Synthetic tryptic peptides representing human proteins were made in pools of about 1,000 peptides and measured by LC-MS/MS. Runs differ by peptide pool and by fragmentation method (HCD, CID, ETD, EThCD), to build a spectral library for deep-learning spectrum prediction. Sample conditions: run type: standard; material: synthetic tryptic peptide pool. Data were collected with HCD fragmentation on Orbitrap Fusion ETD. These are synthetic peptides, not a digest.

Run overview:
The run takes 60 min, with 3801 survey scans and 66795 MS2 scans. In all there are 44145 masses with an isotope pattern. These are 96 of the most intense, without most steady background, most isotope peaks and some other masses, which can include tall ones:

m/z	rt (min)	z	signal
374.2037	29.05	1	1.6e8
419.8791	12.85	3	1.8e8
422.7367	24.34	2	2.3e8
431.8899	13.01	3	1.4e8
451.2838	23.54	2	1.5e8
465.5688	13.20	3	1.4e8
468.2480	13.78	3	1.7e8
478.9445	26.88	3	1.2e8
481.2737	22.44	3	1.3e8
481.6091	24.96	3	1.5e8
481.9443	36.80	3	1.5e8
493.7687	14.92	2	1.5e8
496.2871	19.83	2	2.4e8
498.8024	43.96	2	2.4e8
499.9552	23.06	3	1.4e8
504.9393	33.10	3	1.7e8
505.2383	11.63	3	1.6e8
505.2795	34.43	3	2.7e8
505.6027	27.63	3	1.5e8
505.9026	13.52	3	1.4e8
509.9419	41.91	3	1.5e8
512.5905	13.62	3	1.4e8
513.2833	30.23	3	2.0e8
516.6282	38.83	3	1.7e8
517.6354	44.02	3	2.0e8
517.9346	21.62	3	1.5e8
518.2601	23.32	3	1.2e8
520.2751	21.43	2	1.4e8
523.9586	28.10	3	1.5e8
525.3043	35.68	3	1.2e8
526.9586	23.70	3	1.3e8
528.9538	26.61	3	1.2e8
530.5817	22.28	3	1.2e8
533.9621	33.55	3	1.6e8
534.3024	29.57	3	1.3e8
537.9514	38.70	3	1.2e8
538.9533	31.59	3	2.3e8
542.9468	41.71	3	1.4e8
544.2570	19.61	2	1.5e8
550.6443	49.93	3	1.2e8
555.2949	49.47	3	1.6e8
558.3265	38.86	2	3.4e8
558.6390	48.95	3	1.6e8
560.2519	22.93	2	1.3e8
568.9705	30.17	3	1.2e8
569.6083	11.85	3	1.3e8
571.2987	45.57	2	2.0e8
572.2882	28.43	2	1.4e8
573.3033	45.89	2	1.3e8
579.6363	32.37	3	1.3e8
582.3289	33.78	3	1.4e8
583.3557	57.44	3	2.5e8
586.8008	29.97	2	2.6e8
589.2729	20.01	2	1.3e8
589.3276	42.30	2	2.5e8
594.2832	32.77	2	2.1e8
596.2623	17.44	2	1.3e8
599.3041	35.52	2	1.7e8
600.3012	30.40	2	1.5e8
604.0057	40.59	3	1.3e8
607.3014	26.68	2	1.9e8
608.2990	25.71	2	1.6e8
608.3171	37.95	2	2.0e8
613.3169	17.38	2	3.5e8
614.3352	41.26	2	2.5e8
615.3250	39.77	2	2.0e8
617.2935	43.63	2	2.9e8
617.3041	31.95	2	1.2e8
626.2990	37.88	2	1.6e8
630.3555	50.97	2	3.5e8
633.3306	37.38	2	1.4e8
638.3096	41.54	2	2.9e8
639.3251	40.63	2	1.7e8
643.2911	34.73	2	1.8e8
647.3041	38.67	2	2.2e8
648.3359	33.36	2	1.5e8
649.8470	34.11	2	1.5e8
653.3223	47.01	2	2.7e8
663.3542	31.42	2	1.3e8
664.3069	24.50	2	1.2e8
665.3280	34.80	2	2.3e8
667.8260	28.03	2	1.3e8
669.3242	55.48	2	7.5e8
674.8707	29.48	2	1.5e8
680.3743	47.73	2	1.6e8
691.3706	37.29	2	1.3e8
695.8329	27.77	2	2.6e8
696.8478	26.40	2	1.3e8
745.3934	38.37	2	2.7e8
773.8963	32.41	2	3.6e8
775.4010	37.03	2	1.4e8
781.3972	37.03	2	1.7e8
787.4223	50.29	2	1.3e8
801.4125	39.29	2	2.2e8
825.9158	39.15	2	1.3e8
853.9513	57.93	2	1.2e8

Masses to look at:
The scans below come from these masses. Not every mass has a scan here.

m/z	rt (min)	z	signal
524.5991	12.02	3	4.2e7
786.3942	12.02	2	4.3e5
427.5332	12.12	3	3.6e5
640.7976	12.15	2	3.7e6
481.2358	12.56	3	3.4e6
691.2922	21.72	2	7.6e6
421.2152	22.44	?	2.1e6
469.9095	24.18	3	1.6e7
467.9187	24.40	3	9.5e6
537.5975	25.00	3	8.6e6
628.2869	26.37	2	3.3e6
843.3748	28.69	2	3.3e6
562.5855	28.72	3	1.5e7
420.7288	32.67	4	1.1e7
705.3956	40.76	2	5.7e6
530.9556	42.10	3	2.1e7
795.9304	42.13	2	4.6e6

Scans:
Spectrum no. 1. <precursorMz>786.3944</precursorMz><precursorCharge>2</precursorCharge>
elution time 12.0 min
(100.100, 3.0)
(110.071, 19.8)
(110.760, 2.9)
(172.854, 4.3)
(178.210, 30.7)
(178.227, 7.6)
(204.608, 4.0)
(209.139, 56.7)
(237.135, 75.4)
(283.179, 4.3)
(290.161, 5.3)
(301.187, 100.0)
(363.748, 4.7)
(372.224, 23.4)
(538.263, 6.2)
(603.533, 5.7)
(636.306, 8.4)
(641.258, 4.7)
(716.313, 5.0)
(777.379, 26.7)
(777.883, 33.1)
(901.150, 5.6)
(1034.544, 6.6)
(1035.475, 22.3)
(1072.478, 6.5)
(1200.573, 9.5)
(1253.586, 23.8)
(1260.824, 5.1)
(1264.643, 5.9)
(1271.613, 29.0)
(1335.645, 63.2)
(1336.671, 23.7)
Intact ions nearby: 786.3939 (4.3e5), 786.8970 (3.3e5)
Peptide matches: {"HVATEYQENKAPGK": "90%"}
Interpreted peaks:
mz,ion
110.07,imm H
209.14,a2
237.14,b2
283.18,y3-H2O
290.16,b3-H2O
301.19,y3
372.22,y4
538.26,b5
636.31,b11++
777.38,p-H2O++
777.88,p-NH3++
1034.54,y9
1072.48,b9
1200.57,b10
1253.59,b11-H2O
1264.64,y11
1271.61,b11
1335.65,y12

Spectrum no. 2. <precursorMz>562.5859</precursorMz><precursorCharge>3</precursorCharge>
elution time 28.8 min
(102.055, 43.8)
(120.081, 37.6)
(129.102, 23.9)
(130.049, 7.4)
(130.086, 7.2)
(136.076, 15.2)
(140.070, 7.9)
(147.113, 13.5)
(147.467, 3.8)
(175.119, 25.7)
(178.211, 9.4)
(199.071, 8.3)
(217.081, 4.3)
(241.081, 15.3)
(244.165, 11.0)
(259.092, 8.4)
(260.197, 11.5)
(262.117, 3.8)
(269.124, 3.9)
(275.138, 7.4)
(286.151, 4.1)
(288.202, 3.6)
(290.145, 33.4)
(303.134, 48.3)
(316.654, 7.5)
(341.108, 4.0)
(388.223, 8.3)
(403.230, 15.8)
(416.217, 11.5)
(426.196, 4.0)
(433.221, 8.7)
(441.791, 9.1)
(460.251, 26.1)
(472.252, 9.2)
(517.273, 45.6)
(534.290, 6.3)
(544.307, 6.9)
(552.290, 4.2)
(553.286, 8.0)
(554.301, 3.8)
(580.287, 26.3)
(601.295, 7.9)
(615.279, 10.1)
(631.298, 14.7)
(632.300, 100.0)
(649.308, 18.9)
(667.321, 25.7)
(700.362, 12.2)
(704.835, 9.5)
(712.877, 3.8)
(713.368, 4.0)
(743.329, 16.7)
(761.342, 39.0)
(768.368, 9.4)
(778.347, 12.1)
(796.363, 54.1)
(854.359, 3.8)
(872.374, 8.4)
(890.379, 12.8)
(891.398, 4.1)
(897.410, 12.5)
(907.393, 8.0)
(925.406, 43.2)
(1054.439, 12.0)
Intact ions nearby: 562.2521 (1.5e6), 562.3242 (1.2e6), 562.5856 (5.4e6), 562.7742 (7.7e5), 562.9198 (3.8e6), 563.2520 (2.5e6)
Peptide matches: {"ERFFSEEEN[+0.9840]GGIDR": "99%"}
Interpreted peaks:
mz,ion
102.06,a1
120.08,imm F
175.12,y1
199.07,int. SE-H2O
217.08,int. SE
241.08,int. EE-H2O
259.09,int. EE
269.12,b2-NH3
286.15,b2
290.15,y2
316.65,y6++
403.23,y3
433.22,b3
460.25,y4
517.27,y5
552.29,a4
580.29,b4
615.28,y6-NH3
632.30,y6
649.31,b5-H2O
667.32,b5
743.33,y7-H2O
761.34,y7
768.37,a6
778.35,b6-H2O
796.36,b6
872.37,y8-H2O
890.38,y8
897.41,a7
907.39,b7-H2O
925.41,b7
1054.44,b8

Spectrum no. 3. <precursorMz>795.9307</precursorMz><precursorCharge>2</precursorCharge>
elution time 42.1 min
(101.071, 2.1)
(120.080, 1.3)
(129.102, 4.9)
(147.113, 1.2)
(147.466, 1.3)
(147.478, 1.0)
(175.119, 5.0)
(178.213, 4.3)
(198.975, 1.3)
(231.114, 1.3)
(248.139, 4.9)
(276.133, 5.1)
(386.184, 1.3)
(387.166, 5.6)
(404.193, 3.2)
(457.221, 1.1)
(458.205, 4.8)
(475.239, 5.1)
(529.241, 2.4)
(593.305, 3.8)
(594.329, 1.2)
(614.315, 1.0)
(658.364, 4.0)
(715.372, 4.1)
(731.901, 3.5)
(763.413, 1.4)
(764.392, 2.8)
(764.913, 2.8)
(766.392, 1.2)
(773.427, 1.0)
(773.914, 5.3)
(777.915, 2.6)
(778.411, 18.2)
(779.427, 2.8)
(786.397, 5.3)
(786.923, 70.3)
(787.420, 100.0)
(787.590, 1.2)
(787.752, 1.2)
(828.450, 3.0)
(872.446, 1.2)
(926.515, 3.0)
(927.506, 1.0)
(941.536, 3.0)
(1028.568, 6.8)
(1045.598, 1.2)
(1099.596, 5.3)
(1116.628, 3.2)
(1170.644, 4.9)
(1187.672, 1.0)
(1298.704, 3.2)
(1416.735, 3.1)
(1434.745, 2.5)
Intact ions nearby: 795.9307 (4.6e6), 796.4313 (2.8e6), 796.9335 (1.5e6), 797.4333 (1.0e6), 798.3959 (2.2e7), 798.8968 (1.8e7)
Peptide matches: {"QFQAASLLTRGWGR": "99%"}
Interpreted peaks:
mz,ion
101.07,a1
120.08,imm F
175.12,y1
248.14,a2
276.13,b2
386.18,b3-H2O
387.17,b3-NH3
404.19,b3
457.22,b4-H2O
458.21,b4-NH3
475.24,b4
529.24,b5-NH3
594.33,y11++
614.32,y5-NH3
658.36,y12++
715.37,y6-NH3
731.90,y13++
786.92,p-H2O++
787.42,p-NH3++
828.45,y7-NH3
941.54,y8-NH3
1028.57,y9-NH3
1045.60,y9
1099.60,b10-NH3
1116.63,b10
1170.64,y11-NH3
1187.67,y11
1298.70,y12-NH3
1416.74,b13

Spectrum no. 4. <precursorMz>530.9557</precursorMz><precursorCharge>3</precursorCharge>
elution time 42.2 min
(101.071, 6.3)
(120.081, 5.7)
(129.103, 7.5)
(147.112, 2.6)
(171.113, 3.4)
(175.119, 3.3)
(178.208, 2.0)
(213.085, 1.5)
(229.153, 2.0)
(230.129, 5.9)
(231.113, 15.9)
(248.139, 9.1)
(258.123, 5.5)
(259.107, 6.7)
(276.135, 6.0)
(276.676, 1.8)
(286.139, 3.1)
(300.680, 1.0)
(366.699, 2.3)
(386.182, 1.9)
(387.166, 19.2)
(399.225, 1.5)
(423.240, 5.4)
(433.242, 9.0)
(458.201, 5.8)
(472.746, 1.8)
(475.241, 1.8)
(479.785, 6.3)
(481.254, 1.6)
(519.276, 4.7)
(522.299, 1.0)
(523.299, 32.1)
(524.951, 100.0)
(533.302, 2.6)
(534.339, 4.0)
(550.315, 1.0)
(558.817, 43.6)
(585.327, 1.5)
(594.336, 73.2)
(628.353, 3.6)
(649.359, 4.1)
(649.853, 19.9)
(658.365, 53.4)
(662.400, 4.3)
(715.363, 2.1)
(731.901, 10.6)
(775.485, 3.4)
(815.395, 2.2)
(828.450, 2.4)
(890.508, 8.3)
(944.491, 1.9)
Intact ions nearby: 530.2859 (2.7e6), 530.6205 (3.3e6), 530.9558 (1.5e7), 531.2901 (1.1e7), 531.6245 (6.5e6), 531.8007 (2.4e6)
The same neutral mass as scan 3, in a different charge state and at about the same time. The peaks in common include that scan's b2, y1, y11++, y12++ and y13++.
Peptide matches: {"QFQAASLLTRGWGR": "99%"}
Interpreted peaks:
mz,ion
101.07,a1
120.08,imm F
175.12,y1
248.14,a2
258.12,b2-H2O
259.11,b2-NH3
276.14,b2
366.70,y6++
386.18,b3-H2O
387.17,b3-NH3
423.24,y7++
458.20,b4-NH3
479.79,y8++
523.30,y9++
524.95,p-H2O+++
558.82,b10++
585.33,y11-H2O++
594.34,y11++
649.36,y12-H2O++
649.85,y12-NH3++
658.37,y12++
715.36,y6-NH3
731.90,y13++
828.45,y7-NH3

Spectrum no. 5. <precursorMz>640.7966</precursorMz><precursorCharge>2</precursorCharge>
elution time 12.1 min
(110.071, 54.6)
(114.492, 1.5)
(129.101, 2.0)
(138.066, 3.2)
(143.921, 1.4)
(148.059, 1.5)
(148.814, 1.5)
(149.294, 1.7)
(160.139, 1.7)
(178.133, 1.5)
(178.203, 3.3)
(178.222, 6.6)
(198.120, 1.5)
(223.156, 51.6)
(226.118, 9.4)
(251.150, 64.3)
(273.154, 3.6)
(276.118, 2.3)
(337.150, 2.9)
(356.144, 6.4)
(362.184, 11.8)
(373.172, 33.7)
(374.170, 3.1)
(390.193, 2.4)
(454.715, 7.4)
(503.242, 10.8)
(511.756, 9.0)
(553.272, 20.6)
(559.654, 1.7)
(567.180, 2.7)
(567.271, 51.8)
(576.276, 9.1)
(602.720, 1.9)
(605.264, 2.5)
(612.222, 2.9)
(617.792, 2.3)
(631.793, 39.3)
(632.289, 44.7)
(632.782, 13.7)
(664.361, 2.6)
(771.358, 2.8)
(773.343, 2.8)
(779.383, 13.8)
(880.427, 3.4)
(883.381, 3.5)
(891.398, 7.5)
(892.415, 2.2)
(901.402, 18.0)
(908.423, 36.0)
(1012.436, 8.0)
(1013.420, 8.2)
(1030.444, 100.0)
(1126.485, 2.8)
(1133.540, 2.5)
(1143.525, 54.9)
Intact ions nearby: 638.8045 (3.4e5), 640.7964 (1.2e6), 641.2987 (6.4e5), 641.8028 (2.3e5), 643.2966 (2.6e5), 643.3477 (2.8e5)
Peptide matches: {"HLEQRDEPQE": "99%"}
Interpreted peaks:
mz,ion
110.07,imm H
148.06,y1
198.12,int. PQ-CO
223.16,a2
226.12,int. PQ
251.15,b2
276.12,y2
356.14,y3-NH3
362.18,b3-H2O
373.17,y3
374.17,y3 M+1
390.19,b6++
454.72,b7++
503.24,b8++
567.27,b9++
631.79,p-H2O++
632.29,p-NH3++
632.78,p-NH3++ M+1
773.34,y6
779.38,b6
880.43,a7
891.40,b7-NH3
892.42,b7-NH3 M+1
901.40,y7
908.42,b7
1012.44,y8-H2O
1013.42,y8-NH3
1030.44,y8
1133.54,b9
1143.53,y9

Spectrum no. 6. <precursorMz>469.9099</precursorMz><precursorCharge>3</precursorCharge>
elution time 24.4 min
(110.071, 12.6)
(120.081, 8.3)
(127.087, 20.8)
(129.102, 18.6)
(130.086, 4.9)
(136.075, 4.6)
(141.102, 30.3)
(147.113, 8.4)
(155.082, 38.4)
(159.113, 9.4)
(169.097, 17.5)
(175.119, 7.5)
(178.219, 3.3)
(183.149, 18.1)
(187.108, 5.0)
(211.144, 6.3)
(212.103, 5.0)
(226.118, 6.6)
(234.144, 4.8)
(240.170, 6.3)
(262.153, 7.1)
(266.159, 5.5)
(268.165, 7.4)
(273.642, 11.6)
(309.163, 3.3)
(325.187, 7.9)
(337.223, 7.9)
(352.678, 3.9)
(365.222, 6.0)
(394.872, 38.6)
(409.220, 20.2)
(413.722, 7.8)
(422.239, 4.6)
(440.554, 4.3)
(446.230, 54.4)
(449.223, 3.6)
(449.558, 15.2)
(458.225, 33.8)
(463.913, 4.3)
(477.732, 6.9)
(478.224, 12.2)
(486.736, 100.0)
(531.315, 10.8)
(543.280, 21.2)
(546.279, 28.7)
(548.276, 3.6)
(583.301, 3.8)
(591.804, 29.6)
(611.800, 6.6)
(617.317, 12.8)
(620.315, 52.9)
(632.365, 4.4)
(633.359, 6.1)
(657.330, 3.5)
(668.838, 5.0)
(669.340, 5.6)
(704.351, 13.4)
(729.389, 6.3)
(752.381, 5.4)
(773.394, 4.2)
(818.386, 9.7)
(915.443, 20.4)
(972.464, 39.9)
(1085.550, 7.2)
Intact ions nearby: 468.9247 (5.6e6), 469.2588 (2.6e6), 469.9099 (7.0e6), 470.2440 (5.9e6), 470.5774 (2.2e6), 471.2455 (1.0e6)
Peptide matches: {"APGPIGPNSAHFSR": "99%"}
Interpreted peaks:
mz,ion
110.07,imm H
120.08,imm F
127.09,int. PG-CO
141.10,a2
155.08,int. PG
169.10,b2
175.12,y1
183.15,int. PI-CO
211.14,int. PI
212.10,int. PN
226.12,b3
262.15,y2
268.17,int. GPI
273.64,y4++
309.16,y5++
325.19,int. GPIG
352.68,y6++
365.22,int. PGPI
394.87,y11+++
409.22,y3
422.24,int. PGPIG
446.23,y13+++
449.22,y8-H2O++
458.23,y8++
477.73,y9-H2O++
478.22,y9-NH3++
486.74,y9++
543.28,y10++
546.28,y4
591.80,y11++
611.80,y12-NH3++
617.32,y5
620.32,y12++
668.84,y13++
669.34,y13++ M+1
704.35,p++
773.39,b9-H2O
818.39,y7
915.44,y8
972.46,y9
1085.55,y10

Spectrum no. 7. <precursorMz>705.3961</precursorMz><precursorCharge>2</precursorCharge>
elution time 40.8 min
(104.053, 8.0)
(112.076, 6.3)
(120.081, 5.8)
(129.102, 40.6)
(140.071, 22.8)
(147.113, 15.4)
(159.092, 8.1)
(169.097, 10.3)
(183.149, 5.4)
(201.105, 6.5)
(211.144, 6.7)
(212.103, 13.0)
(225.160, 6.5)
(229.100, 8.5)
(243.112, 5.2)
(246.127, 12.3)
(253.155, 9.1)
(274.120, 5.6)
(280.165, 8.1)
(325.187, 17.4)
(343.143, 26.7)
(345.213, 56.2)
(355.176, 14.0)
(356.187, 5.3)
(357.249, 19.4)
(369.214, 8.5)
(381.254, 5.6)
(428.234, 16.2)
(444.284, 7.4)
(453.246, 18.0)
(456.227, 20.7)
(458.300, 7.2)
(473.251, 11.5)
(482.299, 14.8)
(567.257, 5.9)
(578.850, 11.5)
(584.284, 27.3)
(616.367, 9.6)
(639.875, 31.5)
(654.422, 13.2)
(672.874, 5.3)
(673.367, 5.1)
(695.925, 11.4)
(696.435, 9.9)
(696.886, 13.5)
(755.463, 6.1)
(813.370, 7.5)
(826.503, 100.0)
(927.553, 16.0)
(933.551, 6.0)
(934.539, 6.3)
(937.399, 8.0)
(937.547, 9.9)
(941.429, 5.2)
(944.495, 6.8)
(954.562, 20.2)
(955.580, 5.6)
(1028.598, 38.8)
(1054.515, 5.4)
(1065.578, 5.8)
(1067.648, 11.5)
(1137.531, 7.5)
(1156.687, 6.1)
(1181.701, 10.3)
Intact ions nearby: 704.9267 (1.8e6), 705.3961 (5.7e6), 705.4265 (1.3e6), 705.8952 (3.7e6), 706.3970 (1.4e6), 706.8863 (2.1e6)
Peptide matches: {"MPNLQPISALPTK": "99%"}
Interpreted peaks:
mz,ion
104.05,imm M
129.10,y1-H2O
147.11,y1
183.15,int. PI-CO
201.11,a2
211.14,int. PI
212.10,int. PN
229.10,b2
325.19,int. PNL
343.14,b3
345.21,y3
356.19,int. NLQ
369.21,int. PISA
428.23,a4
453.25,int. PNLQ
456.23,b4
458.30,y4
482.30,int. PISAL
567.26,b5-NH3
584.28,b5
616.37,y6
639.88,y12++
696.89,p-NH3++
826.50,y8
954.56,y9
955.58,y9 M+1
1065.58,b10
1067.65,y10

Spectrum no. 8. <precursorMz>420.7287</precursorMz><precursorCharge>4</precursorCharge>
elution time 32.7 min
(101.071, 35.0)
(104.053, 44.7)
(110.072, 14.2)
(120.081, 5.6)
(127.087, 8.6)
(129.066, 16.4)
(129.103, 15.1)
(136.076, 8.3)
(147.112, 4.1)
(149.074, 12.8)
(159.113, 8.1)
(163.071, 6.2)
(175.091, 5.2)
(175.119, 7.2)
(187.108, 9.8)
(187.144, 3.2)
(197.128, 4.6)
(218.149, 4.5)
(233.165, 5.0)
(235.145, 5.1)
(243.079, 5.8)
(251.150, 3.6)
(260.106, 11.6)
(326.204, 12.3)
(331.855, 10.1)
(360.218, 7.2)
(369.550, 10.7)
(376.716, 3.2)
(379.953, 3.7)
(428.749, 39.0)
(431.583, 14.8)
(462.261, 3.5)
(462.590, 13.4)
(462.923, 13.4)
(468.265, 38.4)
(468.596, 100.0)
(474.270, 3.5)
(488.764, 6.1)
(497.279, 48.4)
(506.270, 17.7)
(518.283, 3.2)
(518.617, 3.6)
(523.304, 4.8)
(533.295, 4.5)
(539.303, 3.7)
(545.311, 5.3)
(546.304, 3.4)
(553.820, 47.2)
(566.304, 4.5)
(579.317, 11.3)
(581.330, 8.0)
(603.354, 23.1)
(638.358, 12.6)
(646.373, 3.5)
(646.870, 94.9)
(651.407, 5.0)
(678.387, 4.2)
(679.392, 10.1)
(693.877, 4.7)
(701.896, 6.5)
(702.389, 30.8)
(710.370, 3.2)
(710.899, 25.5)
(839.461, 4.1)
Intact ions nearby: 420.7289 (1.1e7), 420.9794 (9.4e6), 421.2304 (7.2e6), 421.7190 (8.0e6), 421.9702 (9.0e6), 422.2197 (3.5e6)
Peptide matches: {"GAMQSVLHHFQRLR": "99%"}
Interpreted peaks:
mz,ion
101.07,a2
104.05,imm M
110.07,imm H
120.08,imm F
129.07,b2
159.11,int. SV-CO
175.12,y1
187.11,int. SV
251.15,int. LH
260.11,b3
331.86,y7+++
360.22,y5++
369.55,y8+++
428.75,y6++
431.58,y10+++
474.27,y11+++
488.76,y7-NH3++
497.28,y7++
545.31,y8-NH3++
553.82,y8++
603.35,y9++
638.36,y10-NH3++
646.87,y10++
701.90,y11-H2O++
710.90,y11++
839.46,y6-NH3

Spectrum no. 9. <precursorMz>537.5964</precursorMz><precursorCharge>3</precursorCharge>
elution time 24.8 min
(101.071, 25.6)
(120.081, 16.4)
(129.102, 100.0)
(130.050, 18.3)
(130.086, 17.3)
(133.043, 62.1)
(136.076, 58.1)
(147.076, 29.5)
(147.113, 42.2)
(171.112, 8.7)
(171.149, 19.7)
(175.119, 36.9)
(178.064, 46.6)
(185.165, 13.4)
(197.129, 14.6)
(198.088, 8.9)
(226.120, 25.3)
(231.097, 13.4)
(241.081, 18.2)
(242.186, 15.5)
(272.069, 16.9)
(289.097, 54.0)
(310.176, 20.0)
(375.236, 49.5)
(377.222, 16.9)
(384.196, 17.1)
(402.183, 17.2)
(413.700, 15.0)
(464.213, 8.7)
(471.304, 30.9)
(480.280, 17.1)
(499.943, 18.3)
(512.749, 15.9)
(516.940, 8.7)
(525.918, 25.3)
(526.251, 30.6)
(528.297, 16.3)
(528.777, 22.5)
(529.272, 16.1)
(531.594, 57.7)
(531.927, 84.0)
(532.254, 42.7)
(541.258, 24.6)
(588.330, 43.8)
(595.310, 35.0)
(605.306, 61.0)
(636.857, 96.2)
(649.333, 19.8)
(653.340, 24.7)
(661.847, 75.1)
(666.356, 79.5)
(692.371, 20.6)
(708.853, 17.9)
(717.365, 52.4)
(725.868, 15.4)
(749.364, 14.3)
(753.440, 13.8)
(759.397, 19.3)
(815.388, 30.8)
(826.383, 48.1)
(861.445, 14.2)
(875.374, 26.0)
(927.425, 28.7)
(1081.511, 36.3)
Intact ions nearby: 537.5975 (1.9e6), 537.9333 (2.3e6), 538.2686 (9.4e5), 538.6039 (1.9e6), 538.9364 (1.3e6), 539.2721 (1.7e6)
Peptide matches: {"C[+57.0215]QLKGPTC[+57.0215]QYSLR": "99%"}
Interpreted peaks:
mz,ion
101.07,imm Q
133.04,a1
136.08,imm Y
175.12,y1
242.19,int. LK
272.07,b2-NH3
289.10,b2
375.24,y3
384.20,b7-H2O++
402.18,b3
413.70,y6++
464.21,y7++
512.75,y8++
531.59,p-H2O+++
531.93,p-NH3+++
532.25,y9-H2O++
541.26,y9++
605.31,y10++
649.33,y5-NH3
653.34,y11-NH3++
661.85,y11++
666.36,y5
717.37,y12-NH3++
725.87,y12++
826.38,y6
927.43,y7
1081.51,y9

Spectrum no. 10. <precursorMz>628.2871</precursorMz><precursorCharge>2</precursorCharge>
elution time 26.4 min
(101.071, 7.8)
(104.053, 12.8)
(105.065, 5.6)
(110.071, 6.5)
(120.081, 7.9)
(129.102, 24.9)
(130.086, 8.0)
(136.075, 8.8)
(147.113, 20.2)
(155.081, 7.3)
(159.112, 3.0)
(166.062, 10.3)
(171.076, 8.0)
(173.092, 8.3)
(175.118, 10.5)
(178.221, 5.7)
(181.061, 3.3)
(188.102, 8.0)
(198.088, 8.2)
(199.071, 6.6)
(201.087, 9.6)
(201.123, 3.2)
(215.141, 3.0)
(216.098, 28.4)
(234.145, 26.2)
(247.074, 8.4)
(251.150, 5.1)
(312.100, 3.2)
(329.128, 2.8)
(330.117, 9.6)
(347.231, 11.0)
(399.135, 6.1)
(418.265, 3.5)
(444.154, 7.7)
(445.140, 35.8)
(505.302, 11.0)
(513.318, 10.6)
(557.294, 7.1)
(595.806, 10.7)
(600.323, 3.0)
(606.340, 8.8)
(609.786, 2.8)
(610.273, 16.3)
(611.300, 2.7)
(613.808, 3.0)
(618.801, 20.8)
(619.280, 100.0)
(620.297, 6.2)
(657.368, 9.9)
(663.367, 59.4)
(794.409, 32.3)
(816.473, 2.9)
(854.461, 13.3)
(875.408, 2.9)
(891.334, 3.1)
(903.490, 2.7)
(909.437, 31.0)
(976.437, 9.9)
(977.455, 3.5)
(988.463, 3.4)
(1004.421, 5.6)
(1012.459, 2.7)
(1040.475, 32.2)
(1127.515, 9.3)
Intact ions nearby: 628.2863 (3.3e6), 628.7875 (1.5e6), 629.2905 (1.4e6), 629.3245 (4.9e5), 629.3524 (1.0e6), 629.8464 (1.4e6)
Peptide matches: {"QSMDMGTSALSK": "99%"}
Interpreted peaks:
mz,ion
101.07,a1
104.05,imm M
129.10,y1-H2O
130.09,y1-NH3
147.11,y1
188.10,a2
198.09,b2-H2O
199.07,b2-NH3
201.12,int. LS
216.10,b2
234.15,y2
247.07,int. MD
329.13,b3-H2O
330.12,b3-NH3
347.23,y3
418.27,y4
444.15,b4-H2O
445.14,b4-NH3
505.30,y5
606.34,y6
619.28,p-H2O++
663.37,y7
794.41,y8
891.33,b9-H2O
909.44,y9
1004.42,b10-H2O
1040.48,y10
1127.52,y11

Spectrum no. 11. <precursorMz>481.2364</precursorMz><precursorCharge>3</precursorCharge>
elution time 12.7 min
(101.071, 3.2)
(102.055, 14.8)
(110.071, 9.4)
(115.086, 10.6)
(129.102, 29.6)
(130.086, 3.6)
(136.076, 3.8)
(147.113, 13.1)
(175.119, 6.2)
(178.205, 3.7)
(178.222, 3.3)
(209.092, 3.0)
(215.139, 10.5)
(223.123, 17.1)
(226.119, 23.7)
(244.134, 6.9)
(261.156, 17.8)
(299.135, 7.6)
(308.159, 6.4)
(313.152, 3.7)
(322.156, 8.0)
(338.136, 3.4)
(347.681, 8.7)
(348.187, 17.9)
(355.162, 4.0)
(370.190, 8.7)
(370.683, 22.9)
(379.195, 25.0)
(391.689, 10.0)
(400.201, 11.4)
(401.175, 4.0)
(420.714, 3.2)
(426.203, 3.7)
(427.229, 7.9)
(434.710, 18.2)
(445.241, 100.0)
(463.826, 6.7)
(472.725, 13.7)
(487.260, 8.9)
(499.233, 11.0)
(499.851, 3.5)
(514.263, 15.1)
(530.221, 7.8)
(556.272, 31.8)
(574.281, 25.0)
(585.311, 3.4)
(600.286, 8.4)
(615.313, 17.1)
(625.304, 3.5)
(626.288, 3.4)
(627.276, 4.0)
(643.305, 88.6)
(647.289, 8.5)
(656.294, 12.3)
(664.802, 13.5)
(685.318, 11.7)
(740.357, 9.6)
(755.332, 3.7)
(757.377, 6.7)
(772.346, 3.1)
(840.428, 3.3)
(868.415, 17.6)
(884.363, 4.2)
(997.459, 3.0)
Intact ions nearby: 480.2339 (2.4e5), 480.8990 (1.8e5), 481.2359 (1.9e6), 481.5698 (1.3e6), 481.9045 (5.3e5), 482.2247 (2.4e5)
Peptide matches: none found

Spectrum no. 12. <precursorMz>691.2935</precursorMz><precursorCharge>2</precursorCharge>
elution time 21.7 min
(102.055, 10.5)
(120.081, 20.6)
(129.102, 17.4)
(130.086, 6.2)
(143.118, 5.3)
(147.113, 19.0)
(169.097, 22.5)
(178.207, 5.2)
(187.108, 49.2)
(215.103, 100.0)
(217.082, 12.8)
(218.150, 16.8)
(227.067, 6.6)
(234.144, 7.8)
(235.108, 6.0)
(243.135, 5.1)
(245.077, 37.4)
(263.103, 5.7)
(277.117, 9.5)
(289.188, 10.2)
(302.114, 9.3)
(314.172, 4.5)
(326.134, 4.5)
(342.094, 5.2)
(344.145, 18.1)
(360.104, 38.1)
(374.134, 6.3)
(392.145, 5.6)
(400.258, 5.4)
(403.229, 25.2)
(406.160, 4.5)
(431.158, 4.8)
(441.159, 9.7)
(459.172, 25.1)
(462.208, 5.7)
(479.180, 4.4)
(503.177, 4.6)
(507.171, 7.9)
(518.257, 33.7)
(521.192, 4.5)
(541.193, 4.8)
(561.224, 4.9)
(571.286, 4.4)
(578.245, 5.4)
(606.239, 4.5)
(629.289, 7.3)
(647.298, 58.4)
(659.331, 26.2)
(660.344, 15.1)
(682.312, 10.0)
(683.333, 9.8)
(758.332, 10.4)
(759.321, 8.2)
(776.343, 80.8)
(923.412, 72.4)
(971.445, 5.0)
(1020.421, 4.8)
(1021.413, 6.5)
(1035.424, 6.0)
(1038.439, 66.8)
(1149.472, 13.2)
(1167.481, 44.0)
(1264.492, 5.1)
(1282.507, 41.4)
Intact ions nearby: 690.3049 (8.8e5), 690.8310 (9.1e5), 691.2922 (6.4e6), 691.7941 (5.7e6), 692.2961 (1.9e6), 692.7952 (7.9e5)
Peptide matches: {"VDEDFEEDNAAK": "99%"}
Interpreted peaks:
mz,ion
102.06,imm E
120.08,imm F
129.10,y1-H2O
130.09,y1-NH3
147.11,y1
187.11,a2
215.10,b2
217.08,int. DE-CO
218.15,y2
227.07,int. DE-H2O
235.11,int. DF-CO
245.08,int. DE
263.10,int. DF
277.12,int. FE
289.19,y3
326.13,b3-H2O
342.09,int. DED-H2O
344.15,b3
360.10,int. DED
374.13,int. EDF-H2O
392.15,int. EDF
403.23,y4
406.16,int. FEE
441.16,b4-H2O
459.17,b4
462.21,y8++
507.17,int. DEDF
518.26,y5
521.19,int. EDFE
578.25,a5
606.24,b5
629.29,y6-H2O
647.30,y6
758.33,y7-H2O
759.32,y7-NH3
776.34,y7
923.41,y8
1020.42,y9-H2O
1021.41,y9-NH3
1038.44,y9
1149.47,y10-H2O
1167.48,y10
1264.49,y11-H2O
1282.51,y11

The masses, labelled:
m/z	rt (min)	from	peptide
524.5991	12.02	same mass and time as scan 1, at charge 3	HVATEYQENKAPGK
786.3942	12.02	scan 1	HVATEYQENKAPGK
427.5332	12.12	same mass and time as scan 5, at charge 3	HLEQRDEPQE
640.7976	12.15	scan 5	HLEQRDEPQE
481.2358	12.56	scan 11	unlabelled
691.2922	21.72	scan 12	VDEDFEEDNAAK
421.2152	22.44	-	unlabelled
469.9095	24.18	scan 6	APGPIGPNSAHFSR
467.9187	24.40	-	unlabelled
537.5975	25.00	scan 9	C[+57.0215]QLKGPTC[+57.0215]QYSLR
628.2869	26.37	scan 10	QSMDMGTSALSK
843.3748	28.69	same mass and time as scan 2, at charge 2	ERFFSEEEN[+0.9840]GGIDR
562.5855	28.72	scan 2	ERFFSEEEN[+0.9840]GGIDR
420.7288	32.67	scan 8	GAMQSVLHHFQRLR
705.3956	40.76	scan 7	MPNLQPISALPTK
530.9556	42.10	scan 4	QFQAASLLTRGWGR
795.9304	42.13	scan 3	QFQAASLLTRGWGR